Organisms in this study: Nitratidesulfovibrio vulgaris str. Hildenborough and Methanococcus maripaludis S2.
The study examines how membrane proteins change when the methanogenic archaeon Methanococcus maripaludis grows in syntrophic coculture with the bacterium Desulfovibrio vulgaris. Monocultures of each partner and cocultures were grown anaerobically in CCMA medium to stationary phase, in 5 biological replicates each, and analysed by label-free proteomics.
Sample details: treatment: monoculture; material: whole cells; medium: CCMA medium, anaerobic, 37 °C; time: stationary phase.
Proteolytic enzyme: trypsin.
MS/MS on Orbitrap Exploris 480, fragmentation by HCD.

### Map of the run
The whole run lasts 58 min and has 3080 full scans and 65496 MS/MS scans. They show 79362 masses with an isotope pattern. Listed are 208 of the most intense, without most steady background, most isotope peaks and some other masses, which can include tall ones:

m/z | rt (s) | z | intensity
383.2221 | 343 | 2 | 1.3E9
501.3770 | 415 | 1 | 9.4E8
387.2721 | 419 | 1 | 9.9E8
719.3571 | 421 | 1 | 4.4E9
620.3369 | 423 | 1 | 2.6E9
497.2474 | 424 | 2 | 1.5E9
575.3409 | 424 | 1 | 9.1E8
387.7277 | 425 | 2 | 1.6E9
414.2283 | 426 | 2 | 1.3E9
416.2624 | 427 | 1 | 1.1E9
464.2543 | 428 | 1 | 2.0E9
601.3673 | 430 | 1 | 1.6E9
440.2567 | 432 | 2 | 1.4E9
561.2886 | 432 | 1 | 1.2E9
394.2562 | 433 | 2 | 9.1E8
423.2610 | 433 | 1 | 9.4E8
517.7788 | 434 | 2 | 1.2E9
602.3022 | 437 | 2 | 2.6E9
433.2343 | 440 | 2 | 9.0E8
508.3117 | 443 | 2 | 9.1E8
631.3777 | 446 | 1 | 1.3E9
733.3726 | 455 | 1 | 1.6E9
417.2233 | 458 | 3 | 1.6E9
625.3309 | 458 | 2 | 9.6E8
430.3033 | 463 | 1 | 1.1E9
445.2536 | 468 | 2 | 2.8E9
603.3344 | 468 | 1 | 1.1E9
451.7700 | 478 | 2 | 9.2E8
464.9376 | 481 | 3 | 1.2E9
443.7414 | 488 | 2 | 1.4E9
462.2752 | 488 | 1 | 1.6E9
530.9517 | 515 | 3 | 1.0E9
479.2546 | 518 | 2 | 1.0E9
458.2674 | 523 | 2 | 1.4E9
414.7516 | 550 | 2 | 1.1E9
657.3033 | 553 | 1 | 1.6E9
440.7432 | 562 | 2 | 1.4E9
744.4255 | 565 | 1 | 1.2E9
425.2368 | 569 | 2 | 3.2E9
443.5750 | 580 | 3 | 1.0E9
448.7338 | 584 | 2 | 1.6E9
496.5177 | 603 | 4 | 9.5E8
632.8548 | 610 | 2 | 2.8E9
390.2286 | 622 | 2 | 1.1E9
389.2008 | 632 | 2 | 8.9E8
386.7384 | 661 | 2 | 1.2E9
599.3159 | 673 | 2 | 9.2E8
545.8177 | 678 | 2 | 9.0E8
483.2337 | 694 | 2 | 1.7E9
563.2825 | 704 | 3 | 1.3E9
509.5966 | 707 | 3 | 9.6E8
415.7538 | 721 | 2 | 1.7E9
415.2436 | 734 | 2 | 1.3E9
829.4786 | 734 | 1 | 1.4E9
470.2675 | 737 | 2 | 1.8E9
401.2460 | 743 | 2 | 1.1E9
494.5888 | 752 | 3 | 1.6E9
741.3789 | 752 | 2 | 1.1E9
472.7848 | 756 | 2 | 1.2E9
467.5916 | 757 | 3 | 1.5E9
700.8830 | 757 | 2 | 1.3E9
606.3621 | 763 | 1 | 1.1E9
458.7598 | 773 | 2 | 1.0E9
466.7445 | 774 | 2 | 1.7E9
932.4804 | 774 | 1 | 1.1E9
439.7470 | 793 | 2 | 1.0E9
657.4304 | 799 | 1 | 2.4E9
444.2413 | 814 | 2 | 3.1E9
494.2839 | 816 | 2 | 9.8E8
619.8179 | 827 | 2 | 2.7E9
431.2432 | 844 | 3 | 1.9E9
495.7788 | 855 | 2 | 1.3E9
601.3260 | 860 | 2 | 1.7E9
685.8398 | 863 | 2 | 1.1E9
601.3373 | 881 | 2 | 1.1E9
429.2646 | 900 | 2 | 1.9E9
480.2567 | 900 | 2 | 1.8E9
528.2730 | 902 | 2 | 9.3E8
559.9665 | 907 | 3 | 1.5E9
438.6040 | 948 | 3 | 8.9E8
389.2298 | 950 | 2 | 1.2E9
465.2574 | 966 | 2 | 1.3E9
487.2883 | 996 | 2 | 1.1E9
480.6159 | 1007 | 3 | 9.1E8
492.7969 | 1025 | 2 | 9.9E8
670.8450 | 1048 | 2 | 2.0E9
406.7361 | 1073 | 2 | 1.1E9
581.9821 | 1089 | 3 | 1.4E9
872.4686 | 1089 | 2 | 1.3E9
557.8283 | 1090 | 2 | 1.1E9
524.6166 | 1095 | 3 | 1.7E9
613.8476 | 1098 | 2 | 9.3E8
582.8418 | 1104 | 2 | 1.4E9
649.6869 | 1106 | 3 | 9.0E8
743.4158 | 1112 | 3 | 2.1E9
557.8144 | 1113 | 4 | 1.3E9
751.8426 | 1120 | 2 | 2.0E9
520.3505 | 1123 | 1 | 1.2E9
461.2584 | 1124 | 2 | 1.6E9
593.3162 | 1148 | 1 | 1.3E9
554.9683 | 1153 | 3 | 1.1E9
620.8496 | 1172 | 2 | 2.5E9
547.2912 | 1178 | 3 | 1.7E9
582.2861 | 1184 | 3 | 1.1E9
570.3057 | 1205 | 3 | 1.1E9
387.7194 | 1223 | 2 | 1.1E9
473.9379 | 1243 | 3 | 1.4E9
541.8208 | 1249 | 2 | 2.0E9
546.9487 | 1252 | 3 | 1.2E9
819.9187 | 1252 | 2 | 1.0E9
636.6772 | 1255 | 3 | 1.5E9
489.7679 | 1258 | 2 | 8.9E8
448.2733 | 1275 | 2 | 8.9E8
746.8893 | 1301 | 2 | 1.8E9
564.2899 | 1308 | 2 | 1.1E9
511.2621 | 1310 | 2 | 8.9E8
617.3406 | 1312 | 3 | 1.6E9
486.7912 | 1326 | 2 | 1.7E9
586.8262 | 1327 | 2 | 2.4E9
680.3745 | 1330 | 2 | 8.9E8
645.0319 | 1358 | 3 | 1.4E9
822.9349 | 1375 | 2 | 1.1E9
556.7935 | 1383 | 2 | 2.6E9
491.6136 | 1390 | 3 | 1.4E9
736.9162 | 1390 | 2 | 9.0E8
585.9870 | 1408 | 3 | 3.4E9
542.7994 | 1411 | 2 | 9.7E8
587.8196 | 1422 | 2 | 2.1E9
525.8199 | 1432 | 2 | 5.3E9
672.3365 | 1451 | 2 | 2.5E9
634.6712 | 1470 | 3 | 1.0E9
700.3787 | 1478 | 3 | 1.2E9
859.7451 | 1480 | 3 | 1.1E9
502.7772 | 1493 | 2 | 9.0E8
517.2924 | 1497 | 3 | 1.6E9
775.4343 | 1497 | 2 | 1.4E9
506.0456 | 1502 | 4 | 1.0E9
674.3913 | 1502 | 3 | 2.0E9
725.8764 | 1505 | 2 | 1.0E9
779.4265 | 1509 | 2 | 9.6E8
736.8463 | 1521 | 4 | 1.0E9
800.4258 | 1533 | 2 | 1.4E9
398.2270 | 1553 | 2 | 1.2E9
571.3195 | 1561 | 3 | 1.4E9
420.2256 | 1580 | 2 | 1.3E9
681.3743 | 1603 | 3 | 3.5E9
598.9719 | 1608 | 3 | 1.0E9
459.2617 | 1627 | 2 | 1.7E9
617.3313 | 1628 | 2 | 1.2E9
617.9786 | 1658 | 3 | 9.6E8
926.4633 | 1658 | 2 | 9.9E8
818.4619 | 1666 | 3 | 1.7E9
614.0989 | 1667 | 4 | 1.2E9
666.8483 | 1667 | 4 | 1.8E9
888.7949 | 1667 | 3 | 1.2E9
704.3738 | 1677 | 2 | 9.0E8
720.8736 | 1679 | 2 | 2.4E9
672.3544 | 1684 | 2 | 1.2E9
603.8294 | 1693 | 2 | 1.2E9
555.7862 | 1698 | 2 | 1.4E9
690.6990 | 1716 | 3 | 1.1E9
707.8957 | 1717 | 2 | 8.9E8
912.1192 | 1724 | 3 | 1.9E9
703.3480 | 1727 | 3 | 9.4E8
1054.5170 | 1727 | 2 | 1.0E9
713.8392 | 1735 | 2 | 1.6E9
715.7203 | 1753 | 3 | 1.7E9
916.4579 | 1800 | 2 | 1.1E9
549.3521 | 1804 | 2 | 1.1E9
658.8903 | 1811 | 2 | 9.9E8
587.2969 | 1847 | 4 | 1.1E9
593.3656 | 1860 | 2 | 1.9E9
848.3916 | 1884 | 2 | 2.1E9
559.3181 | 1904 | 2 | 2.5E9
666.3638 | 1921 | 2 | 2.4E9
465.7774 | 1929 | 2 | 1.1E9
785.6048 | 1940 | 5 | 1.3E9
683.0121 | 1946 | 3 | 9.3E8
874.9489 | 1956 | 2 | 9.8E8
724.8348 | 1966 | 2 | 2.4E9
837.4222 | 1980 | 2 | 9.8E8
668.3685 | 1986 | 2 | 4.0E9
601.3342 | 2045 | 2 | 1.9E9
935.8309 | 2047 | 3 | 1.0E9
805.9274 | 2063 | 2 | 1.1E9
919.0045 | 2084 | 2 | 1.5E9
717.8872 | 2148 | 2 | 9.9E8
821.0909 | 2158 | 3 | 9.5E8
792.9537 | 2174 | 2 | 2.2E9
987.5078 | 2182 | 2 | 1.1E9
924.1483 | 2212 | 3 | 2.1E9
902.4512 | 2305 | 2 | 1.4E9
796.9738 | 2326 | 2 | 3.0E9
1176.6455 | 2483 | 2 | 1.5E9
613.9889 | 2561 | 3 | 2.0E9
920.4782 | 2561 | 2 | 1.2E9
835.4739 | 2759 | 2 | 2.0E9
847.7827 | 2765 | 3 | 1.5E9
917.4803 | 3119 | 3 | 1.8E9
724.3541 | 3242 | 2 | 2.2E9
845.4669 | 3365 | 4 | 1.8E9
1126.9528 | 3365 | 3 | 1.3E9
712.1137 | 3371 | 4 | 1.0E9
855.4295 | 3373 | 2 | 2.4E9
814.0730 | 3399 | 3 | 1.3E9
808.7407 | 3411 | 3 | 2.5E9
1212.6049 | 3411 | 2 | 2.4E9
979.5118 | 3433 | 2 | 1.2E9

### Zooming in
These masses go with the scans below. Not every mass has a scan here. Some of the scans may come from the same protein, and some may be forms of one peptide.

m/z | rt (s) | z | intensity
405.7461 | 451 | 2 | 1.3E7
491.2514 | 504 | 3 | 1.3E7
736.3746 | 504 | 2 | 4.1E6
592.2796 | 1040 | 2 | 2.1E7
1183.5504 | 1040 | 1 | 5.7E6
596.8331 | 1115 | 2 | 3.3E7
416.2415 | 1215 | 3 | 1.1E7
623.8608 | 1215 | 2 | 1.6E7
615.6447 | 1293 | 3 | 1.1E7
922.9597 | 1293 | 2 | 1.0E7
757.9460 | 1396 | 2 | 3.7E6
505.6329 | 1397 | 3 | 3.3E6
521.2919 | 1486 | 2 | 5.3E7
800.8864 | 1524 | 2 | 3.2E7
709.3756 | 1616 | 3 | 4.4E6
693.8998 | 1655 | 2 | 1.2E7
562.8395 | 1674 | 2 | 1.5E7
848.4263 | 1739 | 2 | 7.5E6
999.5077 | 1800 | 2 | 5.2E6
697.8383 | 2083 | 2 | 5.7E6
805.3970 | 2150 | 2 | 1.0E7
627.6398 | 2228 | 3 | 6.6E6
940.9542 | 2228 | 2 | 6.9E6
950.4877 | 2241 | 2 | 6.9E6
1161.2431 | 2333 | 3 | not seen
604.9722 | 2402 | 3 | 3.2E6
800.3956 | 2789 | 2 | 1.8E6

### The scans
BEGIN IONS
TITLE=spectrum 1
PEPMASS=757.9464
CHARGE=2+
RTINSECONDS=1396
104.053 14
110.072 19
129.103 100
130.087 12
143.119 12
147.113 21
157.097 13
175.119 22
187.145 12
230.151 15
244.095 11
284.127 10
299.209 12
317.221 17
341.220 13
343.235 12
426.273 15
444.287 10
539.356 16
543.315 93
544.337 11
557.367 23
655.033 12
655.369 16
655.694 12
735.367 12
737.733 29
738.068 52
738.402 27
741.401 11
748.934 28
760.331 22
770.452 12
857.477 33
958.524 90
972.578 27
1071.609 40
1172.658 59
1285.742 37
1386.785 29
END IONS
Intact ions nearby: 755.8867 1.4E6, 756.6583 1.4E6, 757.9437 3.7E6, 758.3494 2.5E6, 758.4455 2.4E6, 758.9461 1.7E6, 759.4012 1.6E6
Candidate: KTITITSNIPEGIK 0.99
Assigned peaks: y1 +K (147.113) | y3 +GI (317.221) | y5 +PE (543.315) | y7 +NI (770.452) | y8 +S (857.477) | y9 +T (958.524) | y10 +I (1071.609) | y11 +T (1172.658) | y12 +I (1285.742) | y13 +T (1386.785) | b2 +KT (230.151) | b3 +I (343.235) | b4 +T (444.287) | b5 +I (557.367) | b9 (972.578) | y1-H2O (129.103) | y1-NH3 (130.087) | y3-H2O (299.209) | b4-H2O (426.273) | b5-H2O (539.356) | prec-H2O^2 (748.934) | internal PEG (284.127)

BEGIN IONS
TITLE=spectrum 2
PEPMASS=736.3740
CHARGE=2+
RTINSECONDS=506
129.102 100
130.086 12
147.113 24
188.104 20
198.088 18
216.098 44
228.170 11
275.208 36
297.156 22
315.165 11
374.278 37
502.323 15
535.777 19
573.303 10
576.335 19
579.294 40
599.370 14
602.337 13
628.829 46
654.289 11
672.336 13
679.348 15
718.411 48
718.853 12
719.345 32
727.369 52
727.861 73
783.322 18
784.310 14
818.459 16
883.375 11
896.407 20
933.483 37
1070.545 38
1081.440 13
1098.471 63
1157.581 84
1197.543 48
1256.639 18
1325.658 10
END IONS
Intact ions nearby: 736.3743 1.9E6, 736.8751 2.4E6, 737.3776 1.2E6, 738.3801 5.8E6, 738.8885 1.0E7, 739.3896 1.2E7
Candidate: NTVSHDEISDVKK 0.99
Assigned peaks: y1 +K (147.113) | y2 +K (275.208) | y3 +V (374.278) | y5 +SD (576.335) | y7 +EI (818.459) | y8 +D (933.483) | y9 +H (1070.545) | y9^2 (535.777) | y10 +S (1157.581) | y10^2 (579.294) | y11 +V (1256.639) | y11^2 (628.829) | y12^2 +T (679.348) | b2 +NT (216.098) | b3 +V (315.165) | b6 +SHD (654.289) | b7 +E (783.322) | b8 +I (896.407) | b10 +SD (1098.471) | b11 +V (1197.543) | b12 +K (1325.658) | y1-H2O (129.102) | y1-NH3 (130.086) | b2-H2O (198.088) | b3-H2O (297.156) | b10-NH3 (1081.440) | a2 (188.104) | prec-H2O^2 (727.369) | prec-NH3^2 (727.861) | internal VK (228.170)

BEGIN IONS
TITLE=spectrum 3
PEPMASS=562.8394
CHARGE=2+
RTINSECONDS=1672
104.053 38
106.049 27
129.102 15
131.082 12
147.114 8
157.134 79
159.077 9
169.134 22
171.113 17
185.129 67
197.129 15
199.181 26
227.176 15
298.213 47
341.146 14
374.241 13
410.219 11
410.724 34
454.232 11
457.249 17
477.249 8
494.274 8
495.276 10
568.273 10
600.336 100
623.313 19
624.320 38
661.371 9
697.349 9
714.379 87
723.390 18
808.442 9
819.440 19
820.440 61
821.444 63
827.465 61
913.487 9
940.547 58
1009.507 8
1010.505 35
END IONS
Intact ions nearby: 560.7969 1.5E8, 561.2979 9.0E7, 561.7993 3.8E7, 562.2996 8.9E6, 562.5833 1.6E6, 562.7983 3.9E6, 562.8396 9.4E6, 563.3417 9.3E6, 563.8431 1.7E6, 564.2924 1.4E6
Candidate: AILLNPENIK 0.99
Assigned peaks: y1 +K (147.114) | y3 +NI (374.241) | y5 +PE (600.336) | y6 +N (714.379) | y7 +L (827.465) | y8 +L (940.547) | b2 +AI (185.129) | b3 +L (298.213) | y1-H2O (129.102) | y6-NH3 (697.349) | a2 (157.134) | internal IL-CO (199.181) | internal IL (227.176) | internal NPE (341.146) | internal LNPE (454.232)

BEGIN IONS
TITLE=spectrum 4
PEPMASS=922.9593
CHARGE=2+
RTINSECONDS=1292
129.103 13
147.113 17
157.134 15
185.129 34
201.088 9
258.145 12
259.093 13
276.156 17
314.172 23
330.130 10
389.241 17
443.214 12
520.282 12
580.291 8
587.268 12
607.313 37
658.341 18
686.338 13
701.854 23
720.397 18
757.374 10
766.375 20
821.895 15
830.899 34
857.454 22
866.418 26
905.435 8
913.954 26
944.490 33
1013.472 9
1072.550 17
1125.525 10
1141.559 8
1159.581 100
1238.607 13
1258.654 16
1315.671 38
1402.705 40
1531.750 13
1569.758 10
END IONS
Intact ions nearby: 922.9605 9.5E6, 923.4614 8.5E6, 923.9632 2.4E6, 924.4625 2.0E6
Candidate: LAEESGVSQSHLSMLEK 0.99
Assigned peaks: y1 +K (147.113) | y2 +E (276.156) | y3 +L (389.241) | y4 +M (520.282) | y5 +S (607.313) | y6 +L (720.397) | y7 +H (857.454) | y8 +S (944.490) | y9 +Q (1072.550) | y10 +S (1159.581) | y10^2 (580.291) | y11 +V (1258.654) | y12 +G (1315.671) | y12^2 (658.341) | y13 +S (1402.705) | y13^2 (701.854) | y14 +E (1531.750) | y14^2 (766.375) | y15^2 +E (830.899) | y16^2 +A (866.418) | b2 +LA (185.129) | b3 +E (314.172) | b4 +E (443.214) | b6 +SG (587.268) | b7 +V (686.338) | b11 (1125.525) | b12 +L (1238.607) | b15 +SML (1569.758) | y1-H2O (129.103) | y2-H2O (258.145) | y14-H2O^2 (757.374) | y15-H2O^2 (821.895) | a2 (157.134) | prec-H2O^2 (913.954) | internal AE (201.088) | internal EE (259.093) | internal AEE (330.130)

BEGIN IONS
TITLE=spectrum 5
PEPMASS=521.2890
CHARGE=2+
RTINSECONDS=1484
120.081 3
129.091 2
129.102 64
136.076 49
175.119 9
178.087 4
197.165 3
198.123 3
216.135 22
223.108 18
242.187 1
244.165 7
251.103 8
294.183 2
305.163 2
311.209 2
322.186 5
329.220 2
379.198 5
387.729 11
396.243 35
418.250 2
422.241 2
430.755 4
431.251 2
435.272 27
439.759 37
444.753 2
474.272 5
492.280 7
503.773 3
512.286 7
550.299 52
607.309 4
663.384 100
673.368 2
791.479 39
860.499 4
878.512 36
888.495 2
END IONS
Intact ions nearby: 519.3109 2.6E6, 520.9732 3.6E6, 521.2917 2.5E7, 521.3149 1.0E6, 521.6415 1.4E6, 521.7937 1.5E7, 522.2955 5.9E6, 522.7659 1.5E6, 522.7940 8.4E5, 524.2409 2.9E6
Candidate: YSKLDLFR 0.90
Assigned peaks: y1 +R (175.119) | y2 +F (322.186) | y3 +L (435.272) | y4 +D (550.299) | y5 +L (663.384) | y6 +K (791.479) | y6^2 (396.243) | y7 +S (878.512) | y7^2 (439.759) | b2 +YS (251.103) | b3 +K (379.198) | b4 +L (492.280) | b5 +D (607.309) | y2-NH3 (305.163) | y3-NH3 (418.250) | y6-NH3^2 (387.729) | y7-H2O (860.499) | y7-H2O^2 (430.755) | b4-H2O (474.272) | a2 (223.108) | prec-H2O^2 (512.286) | internal SK-H2O (198.123) | internal SK (216.135) | internal KL (242.187) | internal SKL-H2O (311.209) | internal SKL (329.220) | imm(F) (120.081) | imm(Y) (136.076)

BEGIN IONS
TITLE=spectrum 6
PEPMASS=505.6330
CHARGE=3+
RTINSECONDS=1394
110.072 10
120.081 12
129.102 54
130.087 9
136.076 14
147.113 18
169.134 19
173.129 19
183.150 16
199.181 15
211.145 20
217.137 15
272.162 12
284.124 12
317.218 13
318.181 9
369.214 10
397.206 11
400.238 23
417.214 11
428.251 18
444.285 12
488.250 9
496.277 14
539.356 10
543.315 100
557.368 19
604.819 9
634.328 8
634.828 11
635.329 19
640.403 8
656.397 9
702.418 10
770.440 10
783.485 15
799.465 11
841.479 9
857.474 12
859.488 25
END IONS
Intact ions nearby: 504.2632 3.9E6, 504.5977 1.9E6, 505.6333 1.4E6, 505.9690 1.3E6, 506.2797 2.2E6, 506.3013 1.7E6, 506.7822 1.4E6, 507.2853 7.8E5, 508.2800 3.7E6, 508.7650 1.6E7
The same neutral mass as scan 1, in a different charge state and at about the same time. Shared peaks include scan 1's b4, b5, y1, y3, y5, y7 and y8.
Candidate: KTITITSNIPEGIK 0.99
Assigned peaks: y1 +K (147.113) | y3 +GI (317.218) | y5 +PE (543.315) | y5^2 (272.162) | y6 +I (656.397) | y7 +N (770.440) | y8 +S (857.474) | b4 (444.285) | b5 +I (557.368) | b8 +TSN (859.488) | y1-H2O (129.102) | y1-NH3 (130.087) | y4-H2O (428.251) | b5-H2O (539.356) | b6-H2O (640.403) | b8-H2O (841.479) | internal IP-CO (183.150) | internal IP (211.145) | internal PEG (284.124) | internal IPEG (397.206)

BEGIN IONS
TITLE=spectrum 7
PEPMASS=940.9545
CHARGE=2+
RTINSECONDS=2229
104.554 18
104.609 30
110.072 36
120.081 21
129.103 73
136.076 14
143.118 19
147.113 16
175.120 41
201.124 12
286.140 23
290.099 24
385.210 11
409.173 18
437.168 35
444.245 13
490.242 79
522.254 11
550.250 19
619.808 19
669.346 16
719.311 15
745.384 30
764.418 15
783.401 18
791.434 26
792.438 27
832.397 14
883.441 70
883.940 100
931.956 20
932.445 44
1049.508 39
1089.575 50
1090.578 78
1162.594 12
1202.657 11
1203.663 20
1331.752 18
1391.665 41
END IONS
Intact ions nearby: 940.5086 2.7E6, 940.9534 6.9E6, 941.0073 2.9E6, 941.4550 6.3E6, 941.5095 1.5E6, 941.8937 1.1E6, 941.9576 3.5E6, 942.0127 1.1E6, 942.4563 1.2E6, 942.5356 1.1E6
Candidate: DFEGNRIPLSFDWER 0.90
Assigned peaks: y1 +R (175.120) | y3 +WE (490.242) | y8 (1049.508) | y9 +I (1162.594) | y12^2 +GNR (745.384) | y14^2 +FE (883.441) | b6 (719.311) | b7 +I (832.397) | b12 (1391.665) | prec-H2O^2 (931.956) | prec-NH3^2 (932.445) | imm(F) (120.081) | y14^2 13C (883.940)
Further peaks fit a co-eluting peptide: SSDFIKIPIDHFFSVK/2 at m/z 940.50, with y1 (147.113) | b3 (290.099) | b4 (437.168) | b5 (550.250) | b7 (791.434) | y9 (1089.575) | y10 (1202.657)

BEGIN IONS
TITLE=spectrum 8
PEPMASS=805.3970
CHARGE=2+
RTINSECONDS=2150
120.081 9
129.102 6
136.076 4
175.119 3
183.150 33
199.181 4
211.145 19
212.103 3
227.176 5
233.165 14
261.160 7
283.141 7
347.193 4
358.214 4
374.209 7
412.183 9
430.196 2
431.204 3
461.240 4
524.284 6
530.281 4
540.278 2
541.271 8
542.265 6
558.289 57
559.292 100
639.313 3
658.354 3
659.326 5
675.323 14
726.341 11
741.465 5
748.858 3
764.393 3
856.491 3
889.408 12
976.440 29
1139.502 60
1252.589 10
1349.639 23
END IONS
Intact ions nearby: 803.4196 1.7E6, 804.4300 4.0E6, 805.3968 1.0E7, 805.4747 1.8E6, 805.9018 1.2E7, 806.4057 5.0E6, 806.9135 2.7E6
Candidate: IFPIYSYSDTTFR 0.90
Assigned peaks: y1 +R (175.119) | y4 +TTF (524.284) | y5 +D (639.313) | y6 +S (726.341) | y7 +Y (889.408) | y8 +S (976.440) | y9 +Y (1139.502) | y10 +I (1252.589) | y11 +P (1349.639) | y11^2 (675.323) | y12^2 +F (748.858) | b2 +IF (261.160) | b3 +P (358.214) | a2 (233.165) | internal PI-CO (183.150) | internal PI (211.145) | internal PIY (374.209) | internal PIYS (461.240) | imm(F) (120.081) | imm(Y) (136.076)

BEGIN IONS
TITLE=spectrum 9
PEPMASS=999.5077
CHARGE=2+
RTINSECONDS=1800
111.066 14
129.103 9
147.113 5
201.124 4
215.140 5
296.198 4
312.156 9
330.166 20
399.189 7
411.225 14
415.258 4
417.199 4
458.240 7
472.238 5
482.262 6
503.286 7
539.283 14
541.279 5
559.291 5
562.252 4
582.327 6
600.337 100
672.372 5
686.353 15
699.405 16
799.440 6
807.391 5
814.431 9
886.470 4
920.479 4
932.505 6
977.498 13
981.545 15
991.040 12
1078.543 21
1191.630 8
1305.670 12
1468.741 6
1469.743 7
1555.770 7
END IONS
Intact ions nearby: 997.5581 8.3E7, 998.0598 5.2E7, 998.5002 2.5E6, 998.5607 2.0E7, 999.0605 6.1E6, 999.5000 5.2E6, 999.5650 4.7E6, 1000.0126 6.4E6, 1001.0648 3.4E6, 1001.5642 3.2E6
Candidate: ITDLSYNLTYDVPPSTAK 0.99
Assigned peaks: y1 +K (147.113) | y5 (503.286) | y6 +P (600.337) | y7 +V (699.405) | y8 +D (814.431) | y9 +Y (977.498) | y10 +T (1078.543) | y11 +L (1191.630) | y12 +N (1305.670) | y13 +Y (1468.741) | y14 +S (1555.770) | b2 +IT (215.140) | b3 +D (330.166) | b7 (807.391) | b8 +L (920.479) | y1-H2O (129.103) | y2-NH3 (201.124) | y6-H2O (582.327) | b3-H2O (312.156) | internal TDLS (417.199) | y13 13C (1469.743)

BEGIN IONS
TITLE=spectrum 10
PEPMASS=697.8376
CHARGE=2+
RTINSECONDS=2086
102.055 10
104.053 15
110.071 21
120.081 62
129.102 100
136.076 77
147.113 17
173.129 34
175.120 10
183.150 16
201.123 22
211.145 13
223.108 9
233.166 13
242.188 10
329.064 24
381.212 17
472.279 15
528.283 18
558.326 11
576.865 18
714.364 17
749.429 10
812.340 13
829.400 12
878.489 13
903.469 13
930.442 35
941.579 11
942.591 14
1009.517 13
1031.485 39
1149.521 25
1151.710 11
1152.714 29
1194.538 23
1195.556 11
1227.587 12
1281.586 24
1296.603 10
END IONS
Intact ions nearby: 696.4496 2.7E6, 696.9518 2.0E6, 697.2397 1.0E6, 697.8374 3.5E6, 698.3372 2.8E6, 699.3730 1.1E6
Candidate: LSYTTDWFYAK 0.99
Assigned peaks: y1 +K (147.113) | y3 +YA (381.212) | y4 +F (528.283) | y5 +W (714.364) | y6 +D (829.400) | y7 +T (930.442) | y8 +T (1031.485) | y9 +Y (1194.538) | y10 +S (1281.586) | b2 +LS (201.123) | y1-H2O (129.102) | a2 (173.129) | imm(F) (120.081) | imm(Y) (136.076)

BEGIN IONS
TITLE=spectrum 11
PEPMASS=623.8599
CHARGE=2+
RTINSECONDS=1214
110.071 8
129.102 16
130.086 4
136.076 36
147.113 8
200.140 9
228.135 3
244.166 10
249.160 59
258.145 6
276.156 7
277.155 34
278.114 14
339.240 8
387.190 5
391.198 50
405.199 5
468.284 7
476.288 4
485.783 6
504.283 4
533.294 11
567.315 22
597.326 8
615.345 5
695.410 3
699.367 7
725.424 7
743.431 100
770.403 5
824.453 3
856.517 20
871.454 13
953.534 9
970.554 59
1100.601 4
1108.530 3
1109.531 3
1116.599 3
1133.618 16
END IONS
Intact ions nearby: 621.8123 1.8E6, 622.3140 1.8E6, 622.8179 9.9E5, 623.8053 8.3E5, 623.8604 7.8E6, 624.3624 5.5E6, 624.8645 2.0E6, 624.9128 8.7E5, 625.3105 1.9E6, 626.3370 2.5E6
Candidate: IYNLPIKEEK 0.99
Assigned peaks: y1 +K (147.113) | y2 +E (276.156) | y3 +E (405.199) | y4 +K (533.294) | y6 +PI (743.431) | y7 +L (856.517) | y8 +N (970.554) | y8^2 (485.783) | y9 +Y (1133.618) | y9^2 (567.315) | b2 +IY (277.155) | b3 +N (391.198) | b4 +L (504.283) | b9 (1100.601) | y1-H2O (129.102) | y1-NH3 (130.086) | y2-H2O (258.145) | y3-H2O (387.190) | y6-H2O (725.424) | y9-NH3 (1116.599) | a2 (249.160) | a4 (476.288) | prec-NH3^2 (615.345) | internal NL-CO (200.140) | internal NL (228.135) | internal YN (278.114) | internal PIK (339.240) | internal PIKE (468.284) | internal PIKEE (597.326) | imm(Y) (136.076)

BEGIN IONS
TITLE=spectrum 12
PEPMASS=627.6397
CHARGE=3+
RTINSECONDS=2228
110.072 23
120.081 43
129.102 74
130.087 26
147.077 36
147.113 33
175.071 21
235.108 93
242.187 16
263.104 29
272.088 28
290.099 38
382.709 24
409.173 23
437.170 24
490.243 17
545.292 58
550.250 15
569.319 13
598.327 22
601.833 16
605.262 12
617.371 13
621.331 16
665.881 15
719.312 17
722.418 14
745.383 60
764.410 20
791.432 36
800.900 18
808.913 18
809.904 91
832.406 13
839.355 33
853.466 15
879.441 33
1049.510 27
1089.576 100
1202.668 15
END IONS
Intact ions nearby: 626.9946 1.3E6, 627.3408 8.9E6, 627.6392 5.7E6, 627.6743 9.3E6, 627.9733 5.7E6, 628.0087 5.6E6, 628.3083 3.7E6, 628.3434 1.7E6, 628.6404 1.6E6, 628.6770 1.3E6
The same neutral mass as scan 7, in a different charge state and at about the same time. Shared peaks include scan 7's b6, b7, y3, y8 and y12^2.
Candidate: DFEGNRIPLSFDWER 0.99
Assigned peaks: y3 +WER (490.243) | y4 +D (605.262) | y8 (1049.510) | y12^2 (745.383) | y13^2 +E (809.904) | b2 +DF (263.104) | b6 (719.312) | b7 +I (832.406) | y13-H2O^2 (800.900) | a2 (235.108) | imm(F) (120.081)
Further peaks fit a co-eluting peptide: SSDFIKIPIDHFFSVK/3 at m/z 627.34, with y1 (147.113) | b2 (175.071) | b3 (290.099) | b4 (437.170) | b5 (550.250) | y6 (764.410) | b7 (791.432) | y7 (879.441) | y9 (1089.576) | y10 (1202.668)

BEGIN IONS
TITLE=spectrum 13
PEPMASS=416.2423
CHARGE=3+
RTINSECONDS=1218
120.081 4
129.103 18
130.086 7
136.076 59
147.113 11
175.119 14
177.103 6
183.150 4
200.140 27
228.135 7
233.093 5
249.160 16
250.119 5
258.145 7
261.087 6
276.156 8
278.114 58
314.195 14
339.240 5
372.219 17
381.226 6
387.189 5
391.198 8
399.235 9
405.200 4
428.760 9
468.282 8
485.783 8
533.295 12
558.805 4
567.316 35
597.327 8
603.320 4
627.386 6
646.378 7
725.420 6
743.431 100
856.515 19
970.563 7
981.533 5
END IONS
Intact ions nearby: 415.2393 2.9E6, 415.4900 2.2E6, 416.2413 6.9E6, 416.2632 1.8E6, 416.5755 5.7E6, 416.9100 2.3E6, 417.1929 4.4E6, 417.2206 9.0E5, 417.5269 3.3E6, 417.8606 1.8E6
Same neutral mass as scan 11, in a different charge state and at about the same time. Recurring here: scan 11's y2, y3, y4, y6, y7, y8, y8^2 and y9^2.
Candidate: IYNLPIKEEK 0.99
Assigned peaks: y1 +K (147.113) | y2 +E (276.156) | y3 +E (405.200) | y4 +K (533.295) | y5 +I (646.378) | y6 +P (743.431) | y6^2 (372.219) | y7 +L (856.515) | y7^2 (428.760) | y8 +N (970.563) | y8^2 (485.783) | y9^2 +Y (567.316) | b3 +IYN (391.198) | y1-H2O (129.103) | y1-NH3 (130.086) | y2-H2O (258.145) | y3-H2O (387.189) | y6-H2O (725.420) | y9-NH3^2 (558.805) | a2 (249.160) | internal NL-CO (200.140) | internal NL (228.135) | internal YN-CO (250.119) | internal YN (278.114) | internal PIK (339.240) | internal PIKE (468.282) | internal PIKEE (597.327) | imm(Y) (136.076)

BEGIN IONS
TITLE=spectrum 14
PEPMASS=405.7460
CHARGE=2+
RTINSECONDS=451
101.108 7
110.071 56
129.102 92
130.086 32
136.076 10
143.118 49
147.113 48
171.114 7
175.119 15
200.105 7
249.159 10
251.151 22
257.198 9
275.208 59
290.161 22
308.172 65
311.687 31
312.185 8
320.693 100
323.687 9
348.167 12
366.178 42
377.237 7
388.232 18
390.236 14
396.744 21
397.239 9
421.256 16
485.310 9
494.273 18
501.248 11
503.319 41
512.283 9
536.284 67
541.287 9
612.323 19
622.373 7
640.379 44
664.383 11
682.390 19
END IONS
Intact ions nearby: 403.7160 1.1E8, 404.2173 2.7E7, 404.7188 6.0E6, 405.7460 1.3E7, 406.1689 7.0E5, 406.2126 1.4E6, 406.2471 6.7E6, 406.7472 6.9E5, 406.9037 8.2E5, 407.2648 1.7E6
Candidate: GLHLDKK 0.65; alternatively GIHLDKK 0.30
Assigned peaks (best match): y1 +K (147.113) | y2 +K (275.208) | y3 +D (390.236) | y4 +L (503.319) | y5 +H (640.379) | y5^2 (320.693) | y6^2 +L (377.237) | b2 +GL (171.114) | b3 +H (308.172) | b4 +L (421.256) | b5 +D (536.284) | b6 +K (664.383) | y1-H2O (129.102) | y1-NH3 (130.086) | y2-H2O (257.198) | y4-H2O (485.310) | y5-H2O (622.373) | y5-H2O^2 (311.687) | b3-H2O (290.161) | b6-H2O^2 (323.687) | a2 (143.118) | prec-H2O^2 (396.744) | internal LH (251.151) | internal HLD (366.178) | internal HLDK (494.273) | imm(K) (101.108) | imm(H) (110.071)

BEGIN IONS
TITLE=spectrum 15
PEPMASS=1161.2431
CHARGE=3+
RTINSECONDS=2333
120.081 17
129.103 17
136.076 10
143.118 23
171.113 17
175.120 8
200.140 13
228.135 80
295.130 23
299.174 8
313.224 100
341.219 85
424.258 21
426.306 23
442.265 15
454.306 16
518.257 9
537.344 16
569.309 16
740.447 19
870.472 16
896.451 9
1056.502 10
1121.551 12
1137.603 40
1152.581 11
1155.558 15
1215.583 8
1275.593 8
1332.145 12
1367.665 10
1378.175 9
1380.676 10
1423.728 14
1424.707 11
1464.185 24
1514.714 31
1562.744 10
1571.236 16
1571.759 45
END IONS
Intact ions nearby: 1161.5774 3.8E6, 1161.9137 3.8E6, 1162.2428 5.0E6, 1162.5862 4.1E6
Candidate: IGGILTGDYYTLEIDEKTSSNKYNNVNIAFE 0.60; alternatively anything else 0.40
Assigned peaks: y2 +FE (295.130) | y23^2 (1378.175) | y25^2 +GD (1464.185) | y26^2 +T (1514.714) | b2 +IG (171.113) | b3 +G (228.135) | b4 +I (341.219) | b5 +L (454.306) | y27-NH3^2 (1562.744) | b6-H2O (537.344) | a2 (143.118) | a3 (200.140) | a4 (313.224) | a5 (426.306) | prec-NH3^3 (1155.558) | internal NIA (299.174) | imm(F) (120.081) | imm(Y) (136.076)

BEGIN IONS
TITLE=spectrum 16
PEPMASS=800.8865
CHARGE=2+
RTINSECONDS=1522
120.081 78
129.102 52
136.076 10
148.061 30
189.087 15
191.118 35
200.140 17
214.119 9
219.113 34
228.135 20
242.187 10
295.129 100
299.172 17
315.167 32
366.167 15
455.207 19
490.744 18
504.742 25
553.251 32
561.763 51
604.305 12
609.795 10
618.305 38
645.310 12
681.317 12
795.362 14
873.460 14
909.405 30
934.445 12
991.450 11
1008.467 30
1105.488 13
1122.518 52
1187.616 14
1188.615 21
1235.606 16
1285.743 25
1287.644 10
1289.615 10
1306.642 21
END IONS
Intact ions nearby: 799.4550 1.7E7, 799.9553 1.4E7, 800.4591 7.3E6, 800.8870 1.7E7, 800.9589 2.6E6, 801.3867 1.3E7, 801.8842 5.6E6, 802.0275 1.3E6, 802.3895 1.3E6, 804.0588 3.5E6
Candidate: TSSNKYNNVNIAFE 0.99
Assigned peaks: y1 +E (148.061) | y2 +F (295.129) | y3 +A (366.167) | b2 +TS (189.087) | b6 (681.317) | b7 +N (795.362) | b8 +N (909.405) | b8^2 (455.207) | b9 +V (1008.467) | b9^2 (504.742) | b10 +N (1122.518) | b10^2 (561.763) | b11 +I (1235.606) | b11^2 (618.305) | b12 +A (1306.642) | b9-NH3 (991.450) | b10-NH3 (1105.488) | b10-NH3^2 (553.251) | b11-NH3^2 (609.795) | b12-NH3 (1289.615) | b12-NH3^2 (645.310) | internal AF-CO (191.118) | internal NI-CO (200.140) | internal NV (214.119) | internal AF (219.113) | internal NI (228.135) | internal NIA (299.172) | imm(F) (120.081) | imm(Y) (136.076)

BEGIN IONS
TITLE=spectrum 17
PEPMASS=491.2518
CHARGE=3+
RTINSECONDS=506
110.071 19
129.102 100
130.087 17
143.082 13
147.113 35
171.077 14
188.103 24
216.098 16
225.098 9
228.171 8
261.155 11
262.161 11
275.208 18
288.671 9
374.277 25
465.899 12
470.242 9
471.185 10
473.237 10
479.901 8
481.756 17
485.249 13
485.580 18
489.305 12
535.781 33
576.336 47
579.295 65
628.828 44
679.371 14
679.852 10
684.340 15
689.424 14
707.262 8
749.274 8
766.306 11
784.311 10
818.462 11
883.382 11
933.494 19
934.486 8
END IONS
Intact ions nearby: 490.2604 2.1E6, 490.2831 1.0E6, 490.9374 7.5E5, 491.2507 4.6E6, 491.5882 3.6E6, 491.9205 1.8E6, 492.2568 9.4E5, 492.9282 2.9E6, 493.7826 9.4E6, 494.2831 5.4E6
The same neutral mass as scan 2, at another charge and at about the same time. The peaks in common include that scan's y2, y3, y5, y7, y8, y9^2, y10^2 and y11^2.
Candidate: NTVSHDEISDVKK 0.99
Assigned peaks: y1 +K (147.113) | y2 +K (275.208) | y3 +V (374.277) | y4 +D (489.305) | y5 +S (576.336) | y5^2 (288.671) | y6 +I (689.424) | y7 +E (818.462) | y8 +D (933.494) | y9^2 +H (535.781) | y10^2 +S (579.295) | y11^2 +V (628.828) | b2 +NT (216.098) | y1-H2O (129.102) | y1-NH3 (130.087) | b7-NH3 (766.306) | a2 (188.103) | prec-H2O^3 (485.249) | prec-NH3^3 (485.580) | internal SH (225.098) | internal VK (228.171) | imm(H) (110.071)

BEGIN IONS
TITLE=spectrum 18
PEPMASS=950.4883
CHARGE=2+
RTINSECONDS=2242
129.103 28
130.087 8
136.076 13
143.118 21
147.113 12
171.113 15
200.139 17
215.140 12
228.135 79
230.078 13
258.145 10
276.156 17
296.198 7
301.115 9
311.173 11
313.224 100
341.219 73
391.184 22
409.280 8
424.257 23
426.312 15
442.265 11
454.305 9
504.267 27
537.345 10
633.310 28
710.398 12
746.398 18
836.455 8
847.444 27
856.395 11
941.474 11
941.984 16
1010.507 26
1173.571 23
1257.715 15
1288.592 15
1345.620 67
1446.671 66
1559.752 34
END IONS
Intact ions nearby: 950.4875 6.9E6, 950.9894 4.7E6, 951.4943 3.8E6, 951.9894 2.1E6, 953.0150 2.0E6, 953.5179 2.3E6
Candidate: IGGILTGDYYTLEIDEK 0.99
Assigned peaks: y1 +K (147.113) | y2 +E (276.156) | y3 +D (391.184) | y4 +I (504.267) | y5 +E (633.310) | y6 +L (746.398) | y7 +T (847.444) | y8 +Y (1010.507) | y9 +Y (1173.571) | y10 +D (1288.592) | y11 +G (1345.620) | y12 +T (1446.671) | y13 +L (1559.752) | b2 +IG (171.113) | b3 +G (228.135) | b4 +I (341.219) | b5 +L (454.305) | y1-H2O (129.103) | y1-NH3 (130.087) | y2-H2O (258.145) | b6-H2O (537.345) | a2 (143.118) | a3 (200.139) | a4 (313.224) | a5 (426.312) | prec-H2O^2 (941.474) | internal LT (215.140) | imm(Y) (136.076) | prec-H2O^2 13C (941.984)

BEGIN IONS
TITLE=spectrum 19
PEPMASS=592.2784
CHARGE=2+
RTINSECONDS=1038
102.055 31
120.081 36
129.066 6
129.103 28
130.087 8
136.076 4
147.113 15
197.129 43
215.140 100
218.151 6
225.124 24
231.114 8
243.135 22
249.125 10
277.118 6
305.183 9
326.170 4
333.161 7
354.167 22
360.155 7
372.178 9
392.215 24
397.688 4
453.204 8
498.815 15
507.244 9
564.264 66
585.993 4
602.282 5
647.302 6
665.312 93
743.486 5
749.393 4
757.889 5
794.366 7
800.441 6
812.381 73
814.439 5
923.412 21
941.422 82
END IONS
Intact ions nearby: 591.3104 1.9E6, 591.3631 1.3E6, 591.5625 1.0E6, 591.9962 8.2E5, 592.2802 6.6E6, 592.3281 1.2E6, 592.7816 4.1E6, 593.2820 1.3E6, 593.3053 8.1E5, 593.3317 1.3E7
Candidate: EIEFTGDSSAK 0.99
Assigned peaks: y1 +K (147.113) | y2 +A (218.151) | y3 +S (305.183) | y4 +S (392.215) | y5 +D (507.244) | y6 +G (564.264) | y7 +T (665.312) | y7^2 (333.161) | y8 +F (812.381) | y9 +E (941.422) | b2 +EI (243.135) | b3 +E (372.178) | y1-H2O (129.103) | y1-NH3 (130.087) | y7-H2O (647.302) | y8-H2O (794.366) | y8-H2O^2 (397.688) | y9-H2O (923.412) | b2-H2O (225.124) | b3-H2O (354.167) | b5-H2O (602.282) | a1 (102.055) | a2 (215.140) | internal FT-H2O (231.114) | internal FT (249.125) | internal EF (277.118) | imm(F) (120.081)

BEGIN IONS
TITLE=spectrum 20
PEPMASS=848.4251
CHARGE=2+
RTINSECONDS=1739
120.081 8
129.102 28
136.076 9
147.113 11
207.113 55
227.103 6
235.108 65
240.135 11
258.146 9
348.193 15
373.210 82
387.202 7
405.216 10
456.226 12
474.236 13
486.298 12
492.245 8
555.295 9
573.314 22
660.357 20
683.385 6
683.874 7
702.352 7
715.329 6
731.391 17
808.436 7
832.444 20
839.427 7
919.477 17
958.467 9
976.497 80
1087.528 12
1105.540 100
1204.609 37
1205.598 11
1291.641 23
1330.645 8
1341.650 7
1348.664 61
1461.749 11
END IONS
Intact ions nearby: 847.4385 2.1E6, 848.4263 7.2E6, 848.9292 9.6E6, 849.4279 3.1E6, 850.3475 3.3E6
Candidate: SFLGSVEGSTASSLPEK 0.99
Assigned peaks: y1 +K (147.113) | y3 +PE (373.210) | y4 +L (486.298) | y6 +SS (660.357) | y7 +A (731.391) | y8 +T (832.444) | y9 +S (919.477) | y10 +G (976.497) | y11 +E (1105.540) | y12 +V (1204.609) | y13 +S (1291.641) | y14 +G (1348.664) | y15 +L (1461.749) | b2 +SF (235.108) | b3 +L (348.193) | b4 +G (405.216) | b5 +S (492.245) | y1-H2O (129.102) | y2-H2O (258.146) | y11-H2O (1087.528) | y14-H2O (1330.645) | b4-H2O (387.202) | b5-H2O (474.236) | b7-H2O (702.352) | a2 (207.113) | prec-H2O^2 (839.427) | internal PE (227.103) | imm(F) (120.081)

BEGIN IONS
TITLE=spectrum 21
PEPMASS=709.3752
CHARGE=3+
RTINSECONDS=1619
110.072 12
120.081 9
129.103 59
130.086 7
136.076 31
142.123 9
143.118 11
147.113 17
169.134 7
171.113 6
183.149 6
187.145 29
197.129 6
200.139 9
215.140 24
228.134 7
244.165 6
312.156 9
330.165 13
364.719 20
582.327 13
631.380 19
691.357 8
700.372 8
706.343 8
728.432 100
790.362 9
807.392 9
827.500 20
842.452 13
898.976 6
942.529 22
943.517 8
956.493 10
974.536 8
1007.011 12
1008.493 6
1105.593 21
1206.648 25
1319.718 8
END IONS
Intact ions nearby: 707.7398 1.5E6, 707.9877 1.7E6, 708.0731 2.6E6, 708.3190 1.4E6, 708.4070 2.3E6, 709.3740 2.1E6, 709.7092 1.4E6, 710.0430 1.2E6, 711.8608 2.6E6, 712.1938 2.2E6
Relative to scan 9, the neutral mass is about 128.10 Da heavier. Recurring here: scan 9's b2, b3, b7 and y1. Shifted by that mass: that scan's y5 to 631.380 (y6 here), y6 to 728.432 (y7 here), y7 to 827.500 (y8 here), y8 to 942.529 (y9 here), y9 to 1105.593 (y10 here).
Candidate: ITDLSYNLTYDVPPSTAKK 0.99
Assigned peaks: y1 +K (147.113) | y6 (631.380) | y7 +P (728.432) | y7^2 (364.719) | y8 +V (827.500) | y9 +D (942.529) | y10 +Y (1105.593) | y11 +T (1206.648) | y12 +L (1319.718) | y16^2 (898.976) | y17^2 +D (956.493) | y18^2 +T (1007.011) | b2 +IT (215.140) | b3 +D (330.165) | b7 (807.392) | y1-H2O (129.103) | y1-NH3 (130.086) | b2-H2O (197.129) | b3-H2O (312.156) | b7-NH3 (790.362) | a2 (187.145) | internal AK (200.139) | internal NL (228.134) | internal PPSTAK (582.327) | imm(Y) (136.076)

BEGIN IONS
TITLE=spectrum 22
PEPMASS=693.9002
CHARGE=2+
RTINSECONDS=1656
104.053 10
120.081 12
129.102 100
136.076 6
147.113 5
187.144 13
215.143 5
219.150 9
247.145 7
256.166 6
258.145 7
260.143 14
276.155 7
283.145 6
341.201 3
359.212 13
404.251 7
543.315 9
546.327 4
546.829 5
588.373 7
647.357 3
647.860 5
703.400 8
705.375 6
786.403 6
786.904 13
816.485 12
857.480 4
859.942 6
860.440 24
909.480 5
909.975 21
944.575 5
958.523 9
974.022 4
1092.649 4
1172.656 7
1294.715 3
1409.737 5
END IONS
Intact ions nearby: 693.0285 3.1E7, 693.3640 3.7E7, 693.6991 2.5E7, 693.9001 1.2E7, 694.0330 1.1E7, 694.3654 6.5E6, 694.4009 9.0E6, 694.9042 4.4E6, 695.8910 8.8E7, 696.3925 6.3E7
Against scan 6, this peptide measures about 128.09 Da lighter. The peaks in common include scan 6's y1, y5 and y8.
Candidate: TITITSNIPEGIK 0.90
Assigned peaks: y1 +K (147.113) | y5 (543.315) | y8 +SNI (857.480) | y9 +T (958.523) | y11 +TI (1172.656) | b2 +TI (215.143) | y1-H2O (129.102) | a2 (187.144)
Further peaks fit a co-eluting peptide: MKVFYDSDFKLDALKEK/3 at m/z 693.03, with b2 (260.143) | y2 (276.155) | b3 (359.212) | y3 (404.251) | y5 (588.373) | y6 (703.400) | y7 (816.485) | y8 (944.575)

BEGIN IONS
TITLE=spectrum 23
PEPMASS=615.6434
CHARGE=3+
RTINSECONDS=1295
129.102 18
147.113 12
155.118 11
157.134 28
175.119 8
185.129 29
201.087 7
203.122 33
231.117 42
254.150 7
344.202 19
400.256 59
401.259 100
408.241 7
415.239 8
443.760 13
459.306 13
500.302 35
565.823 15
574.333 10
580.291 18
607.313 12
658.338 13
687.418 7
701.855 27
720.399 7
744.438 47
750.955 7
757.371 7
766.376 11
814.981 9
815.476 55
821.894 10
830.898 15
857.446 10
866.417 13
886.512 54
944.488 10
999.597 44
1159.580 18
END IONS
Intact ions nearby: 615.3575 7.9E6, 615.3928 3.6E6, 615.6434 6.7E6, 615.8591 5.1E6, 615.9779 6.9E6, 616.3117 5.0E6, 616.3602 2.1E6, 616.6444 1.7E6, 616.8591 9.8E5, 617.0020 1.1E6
The same neutral mass as scan 4, at another charge and at about the same time. Shared peaks include scan 4's y8, y10, y10^2, y12^2, y13^2, y14^2, y15^2 and y16^2.
Candidate: LAEESGVSQSHLSMLEK 0.99
Assigned peaks: y1 +K (147.113) | y5 (607.313) | y6 +L (720.399) | y8 +SH (944.488) | y10 +SQ (1159.580) | y10^2 (580.291) | y12^2 +GV (658.338) | y13^2 +S (701.855) | y14^2 +E (766.376) | y15^2 +E (830.898) | y16^2 +A (866.417) | b2 +LA (185.129) | y1-H2O (129.102) | y14-H2O^2 (757.371) | y15-H2O^2 (821.894) | a2 (157.134)

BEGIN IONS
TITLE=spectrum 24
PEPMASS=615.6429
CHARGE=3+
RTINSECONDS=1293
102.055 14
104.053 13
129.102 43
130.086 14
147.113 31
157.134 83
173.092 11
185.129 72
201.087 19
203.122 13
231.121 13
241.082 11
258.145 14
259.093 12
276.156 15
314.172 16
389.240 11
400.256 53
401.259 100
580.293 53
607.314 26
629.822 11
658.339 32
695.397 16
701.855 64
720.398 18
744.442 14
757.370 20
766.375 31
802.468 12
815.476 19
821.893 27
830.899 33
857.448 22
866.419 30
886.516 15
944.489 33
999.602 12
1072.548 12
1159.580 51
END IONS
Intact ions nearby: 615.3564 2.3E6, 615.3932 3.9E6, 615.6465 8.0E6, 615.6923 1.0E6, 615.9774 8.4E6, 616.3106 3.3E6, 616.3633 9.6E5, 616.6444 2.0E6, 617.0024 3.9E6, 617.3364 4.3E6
The same precursor as scan 23 and at about the same time. Shared peaks include that scan's y8, y10, y10^2, y12^2, y13^2, y14^2, y15^2 and y16^2.
Candidate: LAEESGVSQSHLSMLEK 0.99
Assigned peaks: y1 +K (147.113) | y2 +E (276.156) | y3 +L (389.240) | y5 +SM (607.314) | y6 +L (720.398) | y8 +SH (944.489) | y9 +Q (1072.548) | y10 +S (1159.580) | y10^2 (580.293) | y11^2 +V (629.822) | y12^2 +G (658.339) | y13^2 +S (701.855) | y14^2 +E (766.375) | y15^2 +E (830.899) | y16^2 +A (866.419) | b2 +LA (185.129) | b3 +E (314.172) | y1-H2O (129.102) | y1-NH3 (130.086) | y2-H2O (258.145) | y14-H2O^2 (757.370) | y15-H2O^2 (821.893) | a2 (157.134) | internal AE-CO (173.092) | internal AE (201.087) | internal EE-H2O (241.082) | internal EE (259.093) | imm(E) (102.055) | imm(M) (104.053)

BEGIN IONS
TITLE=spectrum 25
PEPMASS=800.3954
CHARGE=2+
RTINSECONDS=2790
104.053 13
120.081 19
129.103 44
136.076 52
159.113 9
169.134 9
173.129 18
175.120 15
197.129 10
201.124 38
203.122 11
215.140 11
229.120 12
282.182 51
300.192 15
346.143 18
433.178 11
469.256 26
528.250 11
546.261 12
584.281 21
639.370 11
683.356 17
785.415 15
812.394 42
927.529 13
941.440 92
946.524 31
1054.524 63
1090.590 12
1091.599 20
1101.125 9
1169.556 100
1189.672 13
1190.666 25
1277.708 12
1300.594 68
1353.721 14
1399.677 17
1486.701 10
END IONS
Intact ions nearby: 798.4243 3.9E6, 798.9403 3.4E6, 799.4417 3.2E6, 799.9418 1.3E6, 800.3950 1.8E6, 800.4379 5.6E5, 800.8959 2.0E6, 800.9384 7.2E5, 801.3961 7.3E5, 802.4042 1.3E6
Candidate: LSVMDIEEVDFFR 0.99
Assigned peaks: y1 +R (175.120) | y3 +FF (469.256) | y4 +D (584.281) | y5 +V (683.356) | y6 +E (812.394) | y7 +E (941.440) | y8 +I (1054.524) | y9 +D (1169.556) | y10 +M (1300.594) | y11 +V (1399.677) | y12 +S (1486.701) | b2 +LS (201.124) | b3 +V (300.192) | b5 +MD (546.261) | b3-H2O (282.182) | b5-H2O (528.250) | a2 (173.129) | internal DI (229.120) | internal VMD (346.143) | internal SVMD (433.178) | imm(M) (104.053) | imm(F) (120.081)

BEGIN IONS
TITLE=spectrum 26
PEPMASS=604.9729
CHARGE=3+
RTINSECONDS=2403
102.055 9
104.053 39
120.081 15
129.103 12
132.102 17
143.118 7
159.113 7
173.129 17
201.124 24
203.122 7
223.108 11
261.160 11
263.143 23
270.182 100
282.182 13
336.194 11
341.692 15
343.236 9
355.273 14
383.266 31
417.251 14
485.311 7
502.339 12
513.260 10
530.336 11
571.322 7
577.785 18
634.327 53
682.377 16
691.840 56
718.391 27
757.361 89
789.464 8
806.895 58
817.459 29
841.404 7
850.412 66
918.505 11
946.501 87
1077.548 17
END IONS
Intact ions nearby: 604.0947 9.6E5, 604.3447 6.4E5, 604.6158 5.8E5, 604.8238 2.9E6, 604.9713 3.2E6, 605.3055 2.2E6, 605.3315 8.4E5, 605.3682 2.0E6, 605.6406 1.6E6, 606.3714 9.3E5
Candidate: LSVMDIEEVDFFRGR 0.99
Assigned peaks: y5 (682.377) | y5^2 (341.692) | y8^2 +EVD (513.260) | y9^2 +E (577.785) | y10^2 +I (634.327) | y11^2 +D (691.840) | y12^2 +M (757.361) | y13^2 +V (806.895) | y14^2 +S (850.412) | b2 +LS (201.124) | y14-H2O^2 (841.404) | b3-H2O (282.182) | a2 (173.129) | imm(E) (102.055) | imm(M) (104.053) | imm(F) (120.081)
Further peaks fit a co-eluting peptide: TRLEAFVEMI/2 at m/z 604.82, with y1 (132.102) | y2 (263.143) | b5 (571.322) | b6 (718.391) | b7 (817.459) | b8 (946.501) | b9 (1077.548)

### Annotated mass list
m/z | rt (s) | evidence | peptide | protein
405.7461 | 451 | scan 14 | GLHLDKK (I or L uncertain) | Cro repressor family Helix-turn-helix motif containing protein (Q6LXA5)
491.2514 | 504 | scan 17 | NTVSHDEISDVKK | MMP0601
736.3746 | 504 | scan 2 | NTVSHDEISDVKK | MMP0601
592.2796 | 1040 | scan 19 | EIEFTGDSSAK | MMP0601
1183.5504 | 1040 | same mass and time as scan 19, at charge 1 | EIEFTGDSSAK | MMP0601
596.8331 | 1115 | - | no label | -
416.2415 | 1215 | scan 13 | IYNLPIKEEK | MMP0601
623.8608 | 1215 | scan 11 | IYNLPIKEEK | MMP0601
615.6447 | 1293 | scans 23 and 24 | LAEESGVSQSHLSMLEK | Cro repressor family Helix-turn-helix motif containing protein (Q6LXA5)
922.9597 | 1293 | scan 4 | LAEESGVSQSHLSMLEK | Cro repressor family Helix-turn-helix motif containing protein (Q6LXA5)
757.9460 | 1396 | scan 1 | KTITITSNIPEGIK | MMP0601
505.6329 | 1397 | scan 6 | KTITITSNIPEGIK | MMP0601
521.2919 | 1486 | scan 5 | YSKLDLFR | MMP0601
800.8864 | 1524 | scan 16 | TSSNKYNNVNIAFE | MMP0601
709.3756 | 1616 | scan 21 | ITDLSYNLTYDVPPSTAKK | MMP0601
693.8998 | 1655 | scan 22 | TITITSNIPEGIK | MMP0601
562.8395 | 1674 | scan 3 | AILLNPENIK | Cro repressor family Helix-turn-helix motif containing protein (Q6LXA5)
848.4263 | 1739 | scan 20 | SFLGSVEGSTASSLPEK | MMP0601
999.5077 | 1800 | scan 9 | ITDLSYNLTYDVPPSTAK | MMP0601
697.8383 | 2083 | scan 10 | LSYTTDWFYAK | MMP0601
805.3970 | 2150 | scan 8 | IFPIYSYSDTTFR | MMP0601
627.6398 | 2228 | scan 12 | DFEGNRIPLSFDWER | MMP0601
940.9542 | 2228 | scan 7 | DFEGNRIPLSFDWER | MMP0601
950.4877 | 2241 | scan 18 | IGGILTGDYYTLEIDEK | MMP0601
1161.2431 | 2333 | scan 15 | IGGILTGDYYTLEIDEKTSSNKYNNVNIAFE (uncertain) | MMP0601, if the peptide is right
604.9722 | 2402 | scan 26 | LSVMDIEEVDFFRGR | Cro repressor family Helix-turn-helix motif containing protein (Q6LXA5)
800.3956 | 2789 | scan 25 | LSVMDIEEVDFFR | Cro repressor family Helix-turn-helix motif containing protein (Q6LXA5)

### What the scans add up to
- Scans 1, 2, 5, 6, 7, 8, 9, 10, 11, 12, 13, 16, 17, 18, 19, 20, 21 and 22: 14 peptides of Probable minor pilin MMP0601 (MMP0601, Q6LZM3). These scans cover residues 35-47, 52-68, 116-125, 169-258 and 265-295 of its 295 residues. Scan 15 may belong here too.
- Scans 3, 4, 14, 23, 24, 25 and 26: 5 peptides of Cro repressor family Helix-turn-helix motif containing protein (MMP1447, Q6LXA5). These scans cover residues 11-20, 33-49, 135-149 and 154-160 of its 212 residues.